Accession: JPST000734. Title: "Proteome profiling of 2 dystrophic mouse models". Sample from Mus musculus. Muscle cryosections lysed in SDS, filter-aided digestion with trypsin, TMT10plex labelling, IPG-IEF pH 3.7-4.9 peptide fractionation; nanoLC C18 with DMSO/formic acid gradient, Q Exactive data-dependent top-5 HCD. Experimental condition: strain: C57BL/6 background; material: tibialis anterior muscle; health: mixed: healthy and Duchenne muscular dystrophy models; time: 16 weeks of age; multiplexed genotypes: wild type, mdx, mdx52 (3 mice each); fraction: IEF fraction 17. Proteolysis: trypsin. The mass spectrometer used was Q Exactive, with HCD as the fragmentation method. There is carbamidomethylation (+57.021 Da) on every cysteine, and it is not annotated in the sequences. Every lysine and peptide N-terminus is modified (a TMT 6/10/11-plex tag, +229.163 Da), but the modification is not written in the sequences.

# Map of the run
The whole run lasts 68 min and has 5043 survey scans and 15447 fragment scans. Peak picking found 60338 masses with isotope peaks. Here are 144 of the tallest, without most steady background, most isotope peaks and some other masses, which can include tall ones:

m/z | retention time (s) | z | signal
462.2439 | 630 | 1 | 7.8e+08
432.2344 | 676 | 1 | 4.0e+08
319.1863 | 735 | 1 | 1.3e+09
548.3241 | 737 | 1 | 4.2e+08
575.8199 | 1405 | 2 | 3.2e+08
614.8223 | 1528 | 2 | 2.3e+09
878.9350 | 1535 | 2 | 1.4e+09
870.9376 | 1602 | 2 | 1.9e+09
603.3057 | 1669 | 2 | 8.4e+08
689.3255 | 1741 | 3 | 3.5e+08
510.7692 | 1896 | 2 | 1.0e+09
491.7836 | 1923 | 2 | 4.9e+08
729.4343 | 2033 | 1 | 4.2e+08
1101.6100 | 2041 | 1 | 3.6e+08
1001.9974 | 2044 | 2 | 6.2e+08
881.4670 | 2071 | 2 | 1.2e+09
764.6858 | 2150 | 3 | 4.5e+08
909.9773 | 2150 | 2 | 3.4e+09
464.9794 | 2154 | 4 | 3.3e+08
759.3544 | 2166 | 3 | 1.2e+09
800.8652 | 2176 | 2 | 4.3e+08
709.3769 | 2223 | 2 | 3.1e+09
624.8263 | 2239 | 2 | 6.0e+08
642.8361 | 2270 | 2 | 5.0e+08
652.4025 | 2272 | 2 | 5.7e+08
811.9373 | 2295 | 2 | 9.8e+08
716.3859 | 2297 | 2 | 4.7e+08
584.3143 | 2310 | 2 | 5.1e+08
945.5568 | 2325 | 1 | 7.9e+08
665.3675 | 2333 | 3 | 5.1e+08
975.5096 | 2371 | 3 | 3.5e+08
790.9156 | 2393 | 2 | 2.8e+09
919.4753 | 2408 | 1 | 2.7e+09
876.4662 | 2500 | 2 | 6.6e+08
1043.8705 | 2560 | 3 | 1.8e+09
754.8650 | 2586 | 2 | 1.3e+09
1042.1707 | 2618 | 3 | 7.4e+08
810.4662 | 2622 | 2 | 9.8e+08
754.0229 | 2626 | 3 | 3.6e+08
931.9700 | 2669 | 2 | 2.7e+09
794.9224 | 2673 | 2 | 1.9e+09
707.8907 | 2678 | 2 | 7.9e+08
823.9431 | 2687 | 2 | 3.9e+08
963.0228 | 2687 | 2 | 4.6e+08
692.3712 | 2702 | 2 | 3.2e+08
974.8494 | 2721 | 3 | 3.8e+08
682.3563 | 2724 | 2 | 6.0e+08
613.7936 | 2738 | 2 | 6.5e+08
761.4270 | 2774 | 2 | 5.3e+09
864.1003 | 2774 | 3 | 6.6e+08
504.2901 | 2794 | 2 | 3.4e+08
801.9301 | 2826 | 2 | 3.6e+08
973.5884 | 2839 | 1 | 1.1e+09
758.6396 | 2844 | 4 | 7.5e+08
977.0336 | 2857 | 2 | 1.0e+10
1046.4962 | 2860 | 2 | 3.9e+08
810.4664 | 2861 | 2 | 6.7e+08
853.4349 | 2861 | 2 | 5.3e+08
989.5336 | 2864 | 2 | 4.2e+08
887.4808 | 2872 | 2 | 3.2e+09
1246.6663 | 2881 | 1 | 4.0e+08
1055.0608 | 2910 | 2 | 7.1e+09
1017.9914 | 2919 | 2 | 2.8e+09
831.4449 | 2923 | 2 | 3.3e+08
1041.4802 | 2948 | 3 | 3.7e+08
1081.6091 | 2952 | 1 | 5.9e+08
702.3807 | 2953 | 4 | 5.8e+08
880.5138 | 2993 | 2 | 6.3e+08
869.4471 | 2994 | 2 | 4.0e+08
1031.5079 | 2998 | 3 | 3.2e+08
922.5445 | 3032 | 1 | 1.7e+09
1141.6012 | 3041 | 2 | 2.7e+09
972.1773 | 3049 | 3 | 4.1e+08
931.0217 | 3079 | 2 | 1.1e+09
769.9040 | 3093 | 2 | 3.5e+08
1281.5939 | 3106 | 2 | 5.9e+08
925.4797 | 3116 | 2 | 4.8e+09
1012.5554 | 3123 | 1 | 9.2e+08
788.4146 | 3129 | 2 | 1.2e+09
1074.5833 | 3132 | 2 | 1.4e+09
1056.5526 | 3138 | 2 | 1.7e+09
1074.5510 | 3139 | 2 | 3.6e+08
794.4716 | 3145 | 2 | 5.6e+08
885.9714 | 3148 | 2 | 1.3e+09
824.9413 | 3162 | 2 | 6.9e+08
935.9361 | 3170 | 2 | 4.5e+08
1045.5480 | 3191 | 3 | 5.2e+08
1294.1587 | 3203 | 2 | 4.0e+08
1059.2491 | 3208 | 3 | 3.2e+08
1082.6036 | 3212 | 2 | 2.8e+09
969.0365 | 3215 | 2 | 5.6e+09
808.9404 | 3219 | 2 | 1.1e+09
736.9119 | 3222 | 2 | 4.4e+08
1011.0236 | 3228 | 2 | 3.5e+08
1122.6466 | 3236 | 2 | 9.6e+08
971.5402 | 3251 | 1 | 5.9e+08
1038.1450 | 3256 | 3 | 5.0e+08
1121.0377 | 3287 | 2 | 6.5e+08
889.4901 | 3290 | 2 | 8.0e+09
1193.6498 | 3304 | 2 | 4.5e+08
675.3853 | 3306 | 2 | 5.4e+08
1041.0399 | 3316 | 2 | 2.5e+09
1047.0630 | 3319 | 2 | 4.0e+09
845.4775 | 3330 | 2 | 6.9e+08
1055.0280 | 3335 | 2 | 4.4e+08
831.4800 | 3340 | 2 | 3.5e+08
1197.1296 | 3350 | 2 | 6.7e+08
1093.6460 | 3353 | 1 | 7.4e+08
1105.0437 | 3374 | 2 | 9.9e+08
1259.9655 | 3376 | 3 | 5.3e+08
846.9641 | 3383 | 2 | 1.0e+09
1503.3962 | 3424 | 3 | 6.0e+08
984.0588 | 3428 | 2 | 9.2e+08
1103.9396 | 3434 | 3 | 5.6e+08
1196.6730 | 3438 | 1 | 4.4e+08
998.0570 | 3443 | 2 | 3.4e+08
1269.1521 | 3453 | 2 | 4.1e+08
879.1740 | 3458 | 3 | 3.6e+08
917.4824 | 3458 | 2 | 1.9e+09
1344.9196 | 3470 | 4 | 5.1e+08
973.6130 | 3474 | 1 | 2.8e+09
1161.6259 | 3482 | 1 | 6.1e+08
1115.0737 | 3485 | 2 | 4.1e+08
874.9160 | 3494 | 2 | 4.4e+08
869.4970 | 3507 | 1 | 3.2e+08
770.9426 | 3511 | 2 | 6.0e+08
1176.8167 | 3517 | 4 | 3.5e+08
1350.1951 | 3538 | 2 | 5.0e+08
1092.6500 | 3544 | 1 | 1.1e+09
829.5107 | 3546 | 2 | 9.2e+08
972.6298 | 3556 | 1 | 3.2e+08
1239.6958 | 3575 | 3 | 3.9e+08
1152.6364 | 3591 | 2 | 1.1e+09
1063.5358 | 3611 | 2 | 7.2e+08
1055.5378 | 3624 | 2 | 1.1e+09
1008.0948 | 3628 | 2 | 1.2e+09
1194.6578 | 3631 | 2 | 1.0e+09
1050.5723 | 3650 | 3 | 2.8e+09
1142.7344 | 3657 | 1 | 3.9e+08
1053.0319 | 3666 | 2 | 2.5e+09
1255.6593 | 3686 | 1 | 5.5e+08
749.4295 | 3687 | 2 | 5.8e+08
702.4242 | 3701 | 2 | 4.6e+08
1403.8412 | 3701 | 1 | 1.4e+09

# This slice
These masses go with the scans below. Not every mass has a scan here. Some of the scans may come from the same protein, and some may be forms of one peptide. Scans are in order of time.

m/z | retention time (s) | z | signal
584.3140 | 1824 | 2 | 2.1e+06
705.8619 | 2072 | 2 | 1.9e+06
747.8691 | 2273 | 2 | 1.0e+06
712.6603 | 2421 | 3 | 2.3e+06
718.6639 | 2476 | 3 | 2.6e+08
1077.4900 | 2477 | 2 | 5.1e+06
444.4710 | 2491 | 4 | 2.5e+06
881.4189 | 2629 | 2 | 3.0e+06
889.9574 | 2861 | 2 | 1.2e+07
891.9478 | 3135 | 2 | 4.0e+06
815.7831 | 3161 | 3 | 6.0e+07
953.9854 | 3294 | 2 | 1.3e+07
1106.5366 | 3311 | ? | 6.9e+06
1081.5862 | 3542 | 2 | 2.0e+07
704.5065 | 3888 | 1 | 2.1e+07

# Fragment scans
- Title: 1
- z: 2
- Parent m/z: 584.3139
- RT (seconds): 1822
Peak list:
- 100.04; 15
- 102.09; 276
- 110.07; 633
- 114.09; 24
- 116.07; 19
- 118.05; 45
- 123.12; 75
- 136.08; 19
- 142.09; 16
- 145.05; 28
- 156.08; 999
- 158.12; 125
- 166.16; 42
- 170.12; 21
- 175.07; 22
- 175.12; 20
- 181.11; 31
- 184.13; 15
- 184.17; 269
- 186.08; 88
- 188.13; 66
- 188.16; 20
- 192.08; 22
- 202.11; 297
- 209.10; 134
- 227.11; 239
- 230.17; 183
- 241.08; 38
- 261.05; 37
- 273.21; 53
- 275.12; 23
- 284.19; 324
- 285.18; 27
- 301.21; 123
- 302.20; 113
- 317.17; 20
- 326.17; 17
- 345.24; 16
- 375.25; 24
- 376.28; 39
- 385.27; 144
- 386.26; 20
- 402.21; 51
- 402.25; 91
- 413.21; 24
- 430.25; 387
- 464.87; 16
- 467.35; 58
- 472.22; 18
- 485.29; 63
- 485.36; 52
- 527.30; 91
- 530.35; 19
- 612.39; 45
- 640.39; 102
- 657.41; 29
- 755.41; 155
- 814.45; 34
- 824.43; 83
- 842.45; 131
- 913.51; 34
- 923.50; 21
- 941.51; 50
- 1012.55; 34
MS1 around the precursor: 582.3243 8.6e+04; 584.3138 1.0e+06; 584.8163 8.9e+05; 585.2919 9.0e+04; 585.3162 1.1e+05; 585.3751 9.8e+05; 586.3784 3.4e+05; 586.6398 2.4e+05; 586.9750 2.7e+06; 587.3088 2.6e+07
Candidate peptides: {"AEPLN[+0.9840]SVAH": "secure"}
Protein: U6 snRNA-associated Sm-like protein LSm8 (Lsm8, Q6ZWM4)
Fragment matches:
156.08	y1
227.11	y2
413.21	y4
301.21	b1
430.25	b2
527.30	b3
640.39	b4
755.41	b5
842.45	b6
941.51	b7
1012.55	b8
209.10	y2-H2O
824.43	b6-H2O
923.50	b7-H2O
273.21	a1
402.25	a2
612.39	a4
814.45	a6
913.51	a7
326.17	int. PLN[+0.9840]
110.07	Imm-H
230.17	cleaved tag

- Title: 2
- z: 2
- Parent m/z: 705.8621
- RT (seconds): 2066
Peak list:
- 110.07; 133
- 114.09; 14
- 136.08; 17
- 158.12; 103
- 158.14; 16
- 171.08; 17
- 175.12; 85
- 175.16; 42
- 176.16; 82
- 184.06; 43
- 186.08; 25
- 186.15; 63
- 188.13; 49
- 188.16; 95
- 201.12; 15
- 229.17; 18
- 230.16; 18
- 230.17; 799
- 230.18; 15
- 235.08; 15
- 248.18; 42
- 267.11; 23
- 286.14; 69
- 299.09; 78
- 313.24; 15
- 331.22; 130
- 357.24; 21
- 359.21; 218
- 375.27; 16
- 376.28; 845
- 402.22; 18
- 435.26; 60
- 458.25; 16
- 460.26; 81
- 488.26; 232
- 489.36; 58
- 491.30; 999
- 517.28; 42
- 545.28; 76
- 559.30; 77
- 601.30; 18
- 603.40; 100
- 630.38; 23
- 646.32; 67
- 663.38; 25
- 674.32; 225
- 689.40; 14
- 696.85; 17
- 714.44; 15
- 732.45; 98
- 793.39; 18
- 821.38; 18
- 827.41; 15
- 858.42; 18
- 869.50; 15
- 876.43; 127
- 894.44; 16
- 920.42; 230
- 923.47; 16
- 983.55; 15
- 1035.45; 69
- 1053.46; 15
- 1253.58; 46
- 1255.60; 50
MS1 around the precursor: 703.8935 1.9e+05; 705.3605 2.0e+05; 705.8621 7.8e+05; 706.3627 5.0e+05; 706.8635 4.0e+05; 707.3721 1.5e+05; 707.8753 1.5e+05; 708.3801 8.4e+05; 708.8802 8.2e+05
Candidate peptides: unidentified

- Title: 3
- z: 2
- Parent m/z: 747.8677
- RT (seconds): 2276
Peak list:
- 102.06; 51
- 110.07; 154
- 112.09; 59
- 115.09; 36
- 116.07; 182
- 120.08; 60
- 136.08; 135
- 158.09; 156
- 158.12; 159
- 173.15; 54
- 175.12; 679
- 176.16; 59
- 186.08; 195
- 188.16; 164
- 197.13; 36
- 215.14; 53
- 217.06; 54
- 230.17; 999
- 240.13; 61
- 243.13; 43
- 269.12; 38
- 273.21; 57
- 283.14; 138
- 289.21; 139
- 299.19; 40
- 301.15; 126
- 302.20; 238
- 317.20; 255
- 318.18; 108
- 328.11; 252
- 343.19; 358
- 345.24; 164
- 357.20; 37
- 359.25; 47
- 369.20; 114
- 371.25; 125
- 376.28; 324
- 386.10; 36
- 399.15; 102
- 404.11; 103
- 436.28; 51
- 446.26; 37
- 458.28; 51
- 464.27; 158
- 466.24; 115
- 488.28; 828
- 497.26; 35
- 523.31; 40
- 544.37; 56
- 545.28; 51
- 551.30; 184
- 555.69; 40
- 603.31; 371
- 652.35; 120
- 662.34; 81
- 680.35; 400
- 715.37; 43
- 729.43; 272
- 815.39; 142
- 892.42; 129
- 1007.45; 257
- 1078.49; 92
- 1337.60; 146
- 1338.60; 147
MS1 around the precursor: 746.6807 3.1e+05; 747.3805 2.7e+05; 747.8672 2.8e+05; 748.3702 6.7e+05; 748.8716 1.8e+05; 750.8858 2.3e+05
Candidate peptides: {"SFSEPDDAVE[+14.0157]R": "probable"}
Protein: LIM domain only 7 (Lmo7, A0AAQ4VMW3)
Fragment matches:
175.12	y1
318.18	y2
488.28	y4
603.31	y5
815.39	y7
317.20	b1
464.27	b2
551.30	b3
680.35	b4
892.42	b6
1007.45	b7
1078.49	b8
158.09	y1-NH3
301.15	y2-NH3
446.26	b2-H2O
662.34	b4-H2O
289.21	a1
436.28	a2
523.31	a3
652.35	a4
215.14	int. VE[+14.0157]-CO
243.13	int. VE[+14.0157]
328.11	int. PDD
399.15	int. PDDA
102.06	Imm-E
112.09	Imm-R-NH3
120.08	Imm-F
230.17	cleaved tag

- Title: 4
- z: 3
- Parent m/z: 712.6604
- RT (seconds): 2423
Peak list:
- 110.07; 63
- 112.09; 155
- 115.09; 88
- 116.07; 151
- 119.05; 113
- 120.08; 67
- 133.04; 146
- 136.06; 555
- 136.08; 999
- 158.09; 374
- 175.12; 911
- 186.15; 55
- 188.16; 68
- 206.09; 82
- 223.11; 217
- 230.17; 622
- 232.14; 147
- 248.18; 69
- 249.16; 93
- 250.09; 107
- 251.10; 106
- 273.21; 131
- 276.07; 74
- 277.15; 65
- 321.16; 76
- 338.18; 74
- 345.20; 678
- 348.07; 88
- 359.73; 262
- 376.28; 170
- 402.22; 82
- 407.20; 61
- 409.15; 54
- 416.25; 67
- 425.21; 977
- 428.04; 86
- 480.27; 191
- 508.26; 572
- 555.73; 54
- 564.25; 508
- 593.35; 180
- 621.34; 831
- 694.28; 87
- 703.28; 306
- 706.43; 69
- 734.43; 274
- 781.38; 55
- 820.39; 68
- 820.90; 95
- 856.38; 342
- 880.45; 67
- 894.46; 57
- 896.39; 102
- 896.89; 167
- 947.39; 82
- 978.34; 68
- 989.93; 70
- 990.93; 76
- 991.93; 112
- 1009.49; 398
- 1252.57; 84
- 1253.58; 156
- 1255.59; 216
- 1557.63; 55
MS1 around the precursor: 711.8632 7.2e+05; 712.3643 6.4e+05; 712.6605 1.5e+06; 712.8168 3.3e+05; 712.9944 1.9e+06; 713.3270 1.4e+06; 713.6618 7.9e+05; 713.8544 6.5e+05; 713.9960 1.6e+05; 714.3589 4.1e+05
Candidate peptides: {"DYLLCDYNRDGD[-18.0106]SYR": "uncertain", "DYLLCDYNRD[-18.0106]GDSYR": "uncertain"}
These differ only in where the modification sits.
Protein: F-actin-capping protein subunit beta (Capzb, P47757)
Fragment matches for the leading candidate:
175.12	y1
338.18	y2
425.21	y3
694.28	y6
564.25	y9 2+
896.39	y14 2+
345.20	b1
508.26	b2
621.34	b3
734.43	b4
894.46	b5
1009.49	b6
856.38	b12 2+
158.09	y1-NH3
321.16	y2-NH3
407.20	y3-H2O
947.39	y8-NH3
555.73	y9-NH3 2+
480.27	a2
593.35	a3
706.43	a4
223.11	int. SY-CO
249.16	int. YL-CO
251.10	int. SY
276.07	int. CD
277.15	int. YL
112.09	Imm-R-NH3
133.04	Imm-C(cam)
136.08	Imm-Y
230.17	cleaved tag
896.89	y14 2+ iso1

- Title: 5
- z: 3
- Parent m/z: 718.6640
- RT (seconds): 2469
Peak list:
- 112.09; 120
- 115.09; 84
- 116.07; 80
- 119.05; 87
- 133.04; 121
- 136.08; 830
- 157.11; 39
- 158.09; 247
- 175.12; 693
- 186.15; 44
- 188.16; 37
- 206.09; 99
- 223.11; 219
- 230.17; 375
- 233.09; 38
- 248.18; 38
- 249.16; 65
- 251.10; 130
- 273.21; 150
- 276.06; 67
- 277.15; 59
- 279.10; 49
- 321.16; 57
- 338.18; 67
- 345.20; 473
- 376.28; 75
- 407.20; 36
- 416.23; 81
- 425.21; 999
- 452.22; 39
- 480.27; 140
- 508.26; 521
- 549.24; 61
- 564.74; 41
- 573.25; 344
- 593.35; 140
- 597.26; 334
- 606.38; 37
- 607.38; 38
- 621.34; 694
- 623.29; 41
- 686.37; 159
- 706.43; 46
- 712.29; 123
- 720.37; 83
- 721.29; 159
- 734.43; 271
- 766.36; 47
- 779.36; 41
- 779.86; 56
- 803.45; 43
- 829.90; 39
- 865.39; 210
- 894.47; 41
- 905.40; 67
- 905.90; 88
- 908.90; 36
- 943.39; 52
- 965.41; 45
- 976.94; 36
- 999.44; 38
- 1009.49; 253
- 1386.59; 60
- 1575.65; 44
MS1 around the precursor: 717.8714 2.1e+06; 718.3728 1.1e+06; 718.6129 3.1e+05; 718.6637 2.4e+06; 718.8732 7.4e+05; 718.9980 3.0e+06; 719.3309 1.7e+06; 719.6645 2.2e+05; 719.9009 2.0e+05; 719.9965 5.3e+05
Candidate peptides: {"DYLLCDYNRDGDSYR": "secure"}
Protein: F-actin-capping protein subunit beta (Capzb, P47757)
Fragment matches:
175.12	y1
338.18	y2
425.21	y3
597.26	y5
712.29	y6
573.25	y9 2+
905.40	y14 2+
345.20	b1
508.26	b2
621.34	b3
734.43	b4
894.47	b5
1009.49	b6
779.36	b10 2+
865.39	b12 2+
908.90	b13 2+
157.11	y1-H2O
158.09	y1-NH3
321.16	y2-NH3
407.20	y3-H2O
965.41	y8-NH3
564.74	y9-NH3 2+
480.27	a2
593.35	a3
706.43	a4
223.11	int. SY-CO
233.09	int. SY-H2O
249.16	int. YL-CO
251.10	int. SY
276.06	int. CD
277.15	int. YL
279.10	int. DY
549.24	int. DYNR
112.09	Imm-R-NH3
133.04	Imm-C(cam)
136.08	Imm-Y
230.17	cleaved tag
779.86	b10 2+ iso1
905.90	y14 2+ iso1

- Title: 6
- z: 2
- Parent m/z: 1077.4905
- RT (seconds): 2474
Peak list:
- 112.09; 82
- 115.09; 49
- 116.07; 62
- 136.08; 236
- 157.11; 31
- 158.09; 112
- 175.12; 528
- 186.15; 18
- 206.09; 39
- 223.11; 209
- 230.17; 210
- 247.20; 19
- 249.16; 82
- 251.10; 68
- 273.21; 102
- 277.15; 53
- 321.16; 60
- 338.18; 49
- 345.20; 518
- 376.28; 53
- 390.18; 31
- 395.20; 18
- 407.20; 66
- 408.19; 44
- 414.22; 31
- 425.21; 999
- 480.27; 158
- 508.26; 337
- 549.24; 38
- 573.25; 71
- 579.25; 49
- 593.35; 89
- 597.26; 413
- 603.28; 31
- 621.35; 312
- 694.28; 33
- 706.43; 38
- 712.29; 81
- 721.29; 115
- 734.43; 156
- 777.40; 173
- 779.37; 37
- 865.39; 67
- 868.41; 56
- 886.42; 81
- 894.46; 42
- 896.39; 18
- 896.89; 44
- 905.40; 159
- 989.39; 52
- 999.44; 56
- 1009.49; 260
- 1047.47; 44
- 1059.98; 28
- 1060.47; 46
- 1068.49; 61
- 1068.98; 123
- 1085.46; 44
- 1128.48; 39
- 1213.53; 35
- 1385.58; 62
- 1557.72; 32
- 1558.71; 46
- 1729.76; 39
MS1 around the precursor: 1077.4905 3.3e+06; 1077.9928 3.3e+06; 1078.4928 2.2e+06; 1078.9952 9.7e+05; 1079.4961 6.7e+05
Same neutral mass as scan 5, at another charge and at about the same time. Recurring here: scan 5's b12 2+, y1, y2, y3, y5, y6, y9 2+ and y14 2+.
Candidate peptides: {"DYLLCDYNRDGDSYR": "secure"}
Protein: F-actin-capping protein subunit beta (Capzb, P47757)
Fragment matches:
175.12	y1
338.18	y2
425.21	y3
597.26	y5
712.29	y6
573.25	y9 2+
905.40	y14 2+
345.20	b1
508.26	b2
621.35	b3
734.43	b4
894.46	b5
1009.49	b6
1557.72	b10
779.37	b10 2+
1729.76	b12
865.39	b12 2+
157.11	y1-H2O
158.09	y1-NH3
321.16	y2-NH3
407.20	y3-H2O
408.19	y3-NH3
579.25	y5-H2O
694.28	y6-H2O
1128.48	y9-NH3
896.39	y14-H2O 2+
896.89	y14-NH3 2+
480.27	a2
593.35	a3
706.43	a4
1068.49	p-H2O 2+
1068.98	p-NH3 2+
223.11	int. SY-CO
249.16	int. YL-CO
251.10	int. SY
277.15	int. YL
549.24	int. DYNR
112.09	Imm-R-NH3
136.08	Imm-Y
230.17	cleaved tag
1558.71	b10 iso1

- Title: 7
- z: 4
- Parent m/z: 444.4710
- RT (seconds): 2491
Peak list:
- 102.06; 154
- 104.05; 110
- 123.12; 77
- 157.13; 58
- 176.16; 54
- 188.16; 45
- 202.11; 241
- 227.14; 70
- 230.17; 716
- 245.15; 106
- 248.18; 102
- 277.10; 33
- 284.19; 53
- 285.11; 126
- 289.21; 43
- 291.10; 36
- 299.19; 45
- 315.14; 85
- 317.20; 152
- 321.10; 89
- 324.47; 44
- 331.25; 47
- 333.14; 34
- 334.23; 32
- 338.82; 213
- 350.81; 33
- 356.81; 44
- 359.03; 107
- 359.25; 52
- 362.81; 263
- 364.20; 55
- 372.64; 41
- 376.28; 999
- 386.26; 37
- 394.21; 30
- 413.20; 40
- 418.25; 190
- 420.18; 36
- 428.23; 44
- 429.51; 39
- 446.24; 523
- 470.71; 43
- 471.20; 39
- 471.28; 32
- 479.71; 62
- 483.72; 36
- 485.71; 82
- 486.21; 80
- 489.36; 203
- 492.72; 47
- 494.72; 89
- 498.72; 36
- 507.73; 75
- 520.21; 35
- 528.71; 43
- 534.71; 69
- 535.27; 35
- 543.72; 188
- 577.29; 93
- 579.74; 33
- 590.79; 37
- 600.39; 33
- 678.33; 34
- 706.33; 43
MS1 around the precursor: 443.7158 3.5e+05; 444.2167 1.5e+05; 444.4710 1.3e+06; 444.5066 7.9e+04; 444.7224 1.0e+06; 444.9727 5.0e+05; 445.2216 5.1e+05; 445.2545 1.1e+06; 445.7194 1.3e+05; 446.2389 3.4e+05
Candidate peptides: {"SEMEVQDAELK plus a calcium ion in place of two protons (+37.947 Da), site not determined": "probable"}
Protein: Proliferation-associated protein 2G4 (Pa2g4, P50580)
Fragment matches:
376.28	y1
489.36	y2
535.27	y7 2+
317.20	b1
446.24	b2
577.29	b3
706.33	b4
359.25	y1-NH3
600.39	y3-H2O
413.20	y5-NH3 2+
590.79	y8-H2O 2+
428.23	b2-H2O
289.21	a1
418.25	a2
678.33	a4
102.06	Imm-E
104.05	Imm-M
230.17	cleaved tag

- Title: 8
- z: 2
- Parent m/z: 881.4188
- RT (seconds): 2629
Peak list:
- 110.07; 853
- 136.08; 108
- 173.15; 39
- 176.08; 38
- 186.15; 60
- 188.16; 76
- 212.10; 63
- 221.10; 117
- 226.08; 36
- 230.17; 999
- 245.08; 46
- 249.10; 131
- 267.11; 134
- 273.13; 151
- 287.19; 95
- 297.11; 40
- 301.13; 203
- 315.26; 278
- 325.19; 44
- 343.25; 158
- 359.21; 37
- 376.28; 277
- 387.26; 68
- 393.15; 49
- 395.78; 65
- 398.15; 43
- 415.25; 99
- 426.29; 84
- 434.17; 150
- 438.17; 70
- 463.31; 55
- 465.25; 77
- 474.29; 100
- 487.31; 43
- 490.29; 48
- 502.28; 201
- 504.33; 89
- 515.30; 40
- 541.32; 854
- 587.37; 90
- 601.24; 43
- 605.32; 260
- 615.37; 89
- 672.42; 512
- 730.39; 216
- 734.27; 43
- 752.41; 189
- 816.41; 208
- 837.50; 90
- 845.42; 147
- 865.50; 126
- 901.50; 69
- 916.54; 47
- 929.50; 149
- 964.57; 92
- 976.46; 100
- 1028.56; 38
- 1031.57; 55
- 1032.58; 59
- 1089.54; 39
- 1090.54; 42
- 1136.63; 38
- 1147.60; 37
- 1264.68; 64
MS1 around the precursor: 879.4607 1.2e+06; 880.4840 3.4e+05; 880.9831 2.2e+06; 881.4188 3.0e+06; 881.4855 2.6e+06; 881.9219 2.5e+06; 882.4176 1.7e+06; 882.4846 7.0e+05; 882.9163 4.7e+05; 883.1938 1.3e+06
Candidate peptides: {"IM[+15.9949]DPNIVGNEHYD": "secure"}
Protein: ATP synthase F(1) complex catalytic subunit beta, mitochondrial (Atp5f1b, P56480)
Fragment matches:
297.11	y2
434.17	y3
734.27	y6
343.25	b1
490.29	b2
605.32	b3
816.41	b5
929.50	b6
1028.56	b7
426.29	b2-CH4SO
541.32	b3-CH4SO
752.41	b5-CH4SO
865.50	b6-CH4SO
964.57	b7-CH4SO
1264.68	b10-CH4SO
315.26	a1
901.50	a6
325.19	int. PNI
438.17	int. GNEH
110.07	Imm-H
136.08	Imm-Y
230.17	cleaved tag

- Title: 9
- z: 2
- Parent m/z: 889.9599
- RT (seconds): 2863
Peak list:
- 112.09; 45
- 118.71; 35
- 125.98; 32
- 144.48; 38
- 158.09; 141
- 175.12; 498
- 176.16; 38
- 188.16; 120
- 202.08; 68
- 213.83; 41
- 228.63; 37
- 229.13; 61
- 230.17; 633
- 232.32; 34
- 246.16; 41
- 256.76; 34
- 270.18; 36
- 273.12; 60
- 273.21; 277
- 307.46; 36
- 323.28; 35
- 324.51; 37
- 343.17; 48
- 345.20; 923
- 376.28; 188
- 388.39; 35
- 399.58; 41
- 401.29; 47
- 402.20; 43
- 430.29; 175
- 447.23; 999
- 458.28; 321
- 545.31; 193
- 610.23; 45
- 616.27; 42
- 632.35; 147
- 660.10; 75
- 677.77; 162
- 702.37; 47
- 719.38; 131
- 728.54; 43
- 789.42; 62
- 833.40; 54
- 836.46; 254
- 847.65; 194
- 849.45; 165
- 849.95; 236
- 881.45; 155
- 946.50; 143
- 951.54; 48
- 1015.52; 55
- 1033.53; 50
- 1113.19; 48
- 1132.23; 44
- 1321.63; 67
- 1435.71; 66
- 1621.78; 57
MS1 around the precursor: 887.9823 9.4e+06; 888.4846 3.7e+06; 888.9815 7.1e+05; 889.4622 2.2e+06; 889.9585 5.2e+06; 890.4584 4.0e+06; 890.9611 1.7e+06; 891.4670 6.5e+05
Candidate peptides: {"DISSSLNSLADSNAR": "secure"}
Protein: Metastasis-associated protein MTA2 (Mta2, Q9R190)
Fragment matches:
175.12	y1
246.16	y2
447.23	y4
833.40	y8
1321.63	y13
345.20	b1
458.28	b2
545.31	b3
632.35	b4
719.38	b5
946.50	b7
1033.53	b8
158.09	y1-NH3
229.13	y2-NH3
343.17	y3-NH3
616.27	y6-NH3
1015.52	b8-H2O
430.29	a2
881.45	p-NH3 2+
202.08	int. NS
273.12	int. SNA
402.20	int. SSLN
112.09	Imm-R-NH3
230.17	cleaved tag

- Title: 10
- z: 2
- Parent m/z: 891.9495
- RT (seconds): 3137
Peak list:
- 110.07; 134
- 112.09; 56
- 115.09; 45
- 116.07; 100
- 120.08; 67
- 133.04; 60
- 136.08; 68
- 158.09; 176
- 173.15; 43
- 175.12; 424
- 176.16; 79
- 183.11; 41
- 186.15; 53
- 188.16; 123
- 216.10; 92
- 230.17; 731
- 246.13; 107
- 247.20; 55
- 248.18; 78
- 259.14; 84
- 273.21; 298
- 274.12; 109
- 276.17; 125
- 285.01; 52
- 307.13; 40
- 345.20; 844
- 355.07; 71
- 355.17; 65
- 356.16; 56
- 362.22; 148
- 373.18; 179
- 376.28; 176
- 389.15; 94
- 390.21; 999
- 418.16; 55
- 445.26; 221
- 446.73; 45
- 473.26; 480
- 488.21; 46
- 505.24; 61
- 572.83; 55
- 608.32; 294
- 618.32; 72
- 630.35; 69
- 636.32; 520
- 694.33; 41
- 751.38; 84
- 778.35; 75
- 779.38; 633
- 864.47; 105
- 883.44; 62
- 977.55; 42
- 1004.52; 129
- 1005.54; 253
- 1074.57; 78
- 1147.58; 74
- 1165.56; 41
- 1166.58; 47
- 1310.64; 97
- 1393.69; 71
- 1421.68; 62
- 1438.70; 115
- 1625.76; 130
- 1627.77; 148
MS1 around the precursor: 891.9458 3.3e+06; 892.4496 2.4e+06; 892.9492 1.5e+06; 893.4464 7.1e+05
Candidate peptides: {"DQYE[+14.0157]LLCLDNTR": "probable"}
Protein: Serotransferrin (Tf, Q921I1)
Fragment matches:
175.12	y1
276.17	y2
390.21	y3
505.24	y4
618.32	y5
778.35	y6
1004.52	y8
1147.58	y9
1310.64	y10
1438.70	y11
345.20	b1
473.26	b2
636.32	b3
779.38	b4
1005.54	b6
1165.56	b7
1393.69	b9
158.09	y1-NH3
259.14	y2-NH3
373.18	y3-NH3
488.21	y4-NH3
1421.68	y11-NH3
445.26	a2
608.32	a3
751.38	a4
977.55	a6
883.44	p-NH3 2+
216.10	int. NT
246.13	int. LC-CO
274.12	int. LC
307.13	int. YE[+14.0157]
389.15	int. CLD
112.09	Imm-R-NH3
133.04	Imm-C(cam)
136.08	Imm-Y
230.17	cleaved tag
1166.58	b7 iso1

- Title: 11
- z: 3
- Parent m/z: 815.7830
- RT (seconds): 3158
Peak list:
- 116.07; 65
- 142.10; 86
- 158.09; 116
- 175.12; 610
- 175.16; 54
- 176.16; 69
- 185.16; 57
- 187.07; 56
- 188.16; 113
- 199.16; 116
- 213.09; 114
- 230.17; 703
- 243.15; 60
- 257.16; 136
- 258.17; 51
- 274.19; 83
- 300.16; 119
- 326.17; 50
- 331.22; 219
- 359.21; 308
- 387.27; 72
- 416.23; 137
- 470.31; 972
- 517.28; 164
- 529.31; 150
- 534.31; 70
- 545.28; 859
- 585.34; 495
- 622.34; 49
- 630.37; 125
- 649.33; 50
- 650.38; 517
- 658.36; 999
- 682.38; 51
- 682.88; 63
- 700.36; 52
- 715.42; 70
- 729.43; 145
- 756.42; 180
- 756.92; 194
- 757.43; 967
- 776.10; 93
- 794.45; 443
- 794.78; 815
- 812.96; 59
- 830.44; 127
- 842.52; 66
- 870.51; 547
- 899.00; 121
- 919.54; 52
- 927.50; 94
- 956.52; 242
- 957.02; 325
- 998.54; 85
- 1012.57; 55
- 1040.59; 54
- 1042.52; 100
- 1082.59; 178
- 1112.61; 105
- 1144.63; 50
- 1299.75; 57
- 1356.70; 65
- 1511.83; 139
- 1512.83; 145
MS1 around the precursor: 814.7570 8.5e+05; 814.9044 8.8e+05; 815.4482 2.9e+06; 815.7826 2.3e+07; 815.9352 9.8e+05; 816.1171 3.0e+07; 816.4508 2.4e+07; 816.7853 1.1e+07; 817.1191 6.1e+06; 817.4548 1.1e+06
Candidate peptides: {"EGELVLPDLEKDDM[+15.9949]IVR": "secure"}
Protein: LIM domain only 7 (Lmo7, A0AAQ4VMW3)
Fragment matches:
175.12	y1
274.19	y2
387.27	y3
534.31	y4
649.33	y5
682.38	y9 2+
359.21	b1
416.23	b2
545.28	b3
658.36	b4
757.43	b5
870.51	b6
1082.59	b8
899.00	b12 2+
956.52	b13 2+
158.09	y1-NH3
257.16	y2-NH3
470.31	y4-CH4SO
585.34	y5-CH4SO
700.36	y6-CH4SO
1299.75	y9-CH4SO
650.38	y9-CH4SO 2+
1511.83	y11-CH4SO
331.22	a1
517.28	a3
630.37	a4
729.43	a5
842.52	a6
794.45	p-CH4SO 3+
187.07	int. GE
213.09	int. PD
300.16	int. GEL
326.17	int. LPD
715.42	int. DLEK
927.50	int. PDLEKD
230.17	cleaved tag
682.88	y9 2+ iso1
794.78	p-CH4SO 3+ iso1
957.02	b13 2+ iso1
1512.83	y11-CH4SO iso1

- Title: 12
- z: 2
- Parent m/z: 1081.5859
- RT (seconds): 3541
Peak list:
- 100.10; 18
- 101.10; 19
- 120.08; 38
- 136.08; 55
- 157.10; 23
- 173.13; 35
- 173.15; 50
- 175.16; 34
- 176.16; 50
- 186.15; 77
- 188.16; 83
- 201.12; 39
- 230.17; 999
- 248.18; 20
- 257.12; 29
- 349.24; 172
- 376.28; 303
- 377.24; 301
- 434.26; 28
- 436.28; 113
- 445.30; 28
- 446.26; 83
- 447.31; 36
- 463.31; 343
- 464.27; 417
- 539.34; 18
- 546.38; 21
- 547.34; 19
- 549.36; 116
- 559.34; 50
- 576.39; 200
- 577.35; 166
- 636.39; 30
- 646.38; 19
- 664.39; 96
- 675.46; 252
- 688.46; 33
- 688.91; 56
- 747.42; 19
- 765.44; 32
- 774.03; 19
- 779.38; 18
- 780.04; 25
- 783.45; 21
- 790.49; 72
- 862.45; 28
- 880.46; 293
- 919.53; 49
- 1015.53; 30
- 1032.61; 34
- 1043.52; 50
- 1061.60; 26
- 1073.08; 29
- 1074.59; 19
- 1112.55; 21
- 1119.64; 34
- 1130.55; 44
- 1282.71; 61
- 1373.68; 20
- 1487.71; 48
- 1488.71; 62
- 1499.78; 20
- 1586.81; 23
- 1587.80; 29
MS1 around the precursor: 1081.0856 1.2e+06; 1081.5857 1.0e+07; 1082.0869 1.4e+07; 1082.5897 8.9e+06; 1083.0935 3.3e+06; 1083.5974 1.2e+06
Candidate peptides: {"FSISTDYSLEDVLSK": "secure"}
Protein: Serine protease inhibitor A3N (Serpina3n, Q91WP6)
Fragment matches:
376.28	y1
463.31	y2
576.39	y3
675.46	y4
790.49	y5
919.53	y6
1032.61	y7
1119.64	y8
1282.71	y9
377.24	b1
464.27	b2
577.35	b3
664.39	b4
765.44	b5
880.46	b6
1043.52	b7
1130.55	b8
1487.71	b11
445.30	y2-H2O
446.26	b2-H2O
559.34	b3-H2O
646.38	b4-H2O
747.42	b5-H2O
862.45	b6-H2O
1112.55	b8-H2O
349.24	a1
436.28	a2
549.36	a3
636.39	a4
1015.53	a7
173.13	int. SI-CO
201.12	int. SI
120.08	Imm-F
136.08	Imm-Y
230.17	cleaved tag
1488.71	b11 iso1

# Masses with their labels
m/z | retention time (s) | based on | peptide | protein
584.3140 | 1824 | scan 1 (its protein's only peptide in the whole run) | AEPLN[+0.9840]SVAH | Lsm8 (rests on one peptide)
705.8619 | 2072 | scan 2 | unlabelled | -
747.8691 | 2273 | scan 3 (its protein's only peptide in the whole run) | SFSEPDDAVE[+14.0157]R | Lmo7 (rests on one peptide)
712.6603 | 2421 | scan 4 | DYLLCDYNRDGD[-18.0106]SYR (site uncertain) | Capzb
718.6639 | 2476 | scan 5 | DYLLCDYNRDGDSYR | Capzb
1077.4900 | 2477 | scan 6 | DYLLCDYNRDGDSYR | Capzb
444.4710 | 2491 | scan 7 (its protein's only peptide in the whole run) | SEMEVQDAELK, carrying a calcium ion in place of two protons (+37.947 Da) at an undetermined site | Pa2g4 (rests on one peptide)
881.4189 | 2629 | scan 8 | IM[+15.9949]DPNIVGNEHYD | Atp5f1b
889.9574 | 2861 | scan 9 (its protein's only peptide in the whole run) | DISSSLNSLADSNAR | Mta2 (rests on one peptide)
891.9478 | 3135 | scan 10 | DQYE[+14.0157]LLCLDNTR | Tf
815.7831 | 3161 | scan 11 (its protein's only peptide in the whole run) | EGELVLPDLEKDDM[+15.9949]IVR | Lmo7 (rests on one peptide)
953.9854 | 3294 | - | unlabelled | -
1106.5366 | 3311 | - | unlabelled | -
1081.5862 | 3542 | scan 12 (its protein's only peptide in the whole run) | FSISTDYSLEDVLSK | Serpina3n (rests on one peptide)
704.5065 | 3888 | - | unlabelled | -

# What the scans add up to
- Scans 3 and 11: 2 peptides of LIM domain only 7 (Lmo7, A0AAQ4VMW3). These scans cover residues 486-496 and 504-520 of its 1713 residues.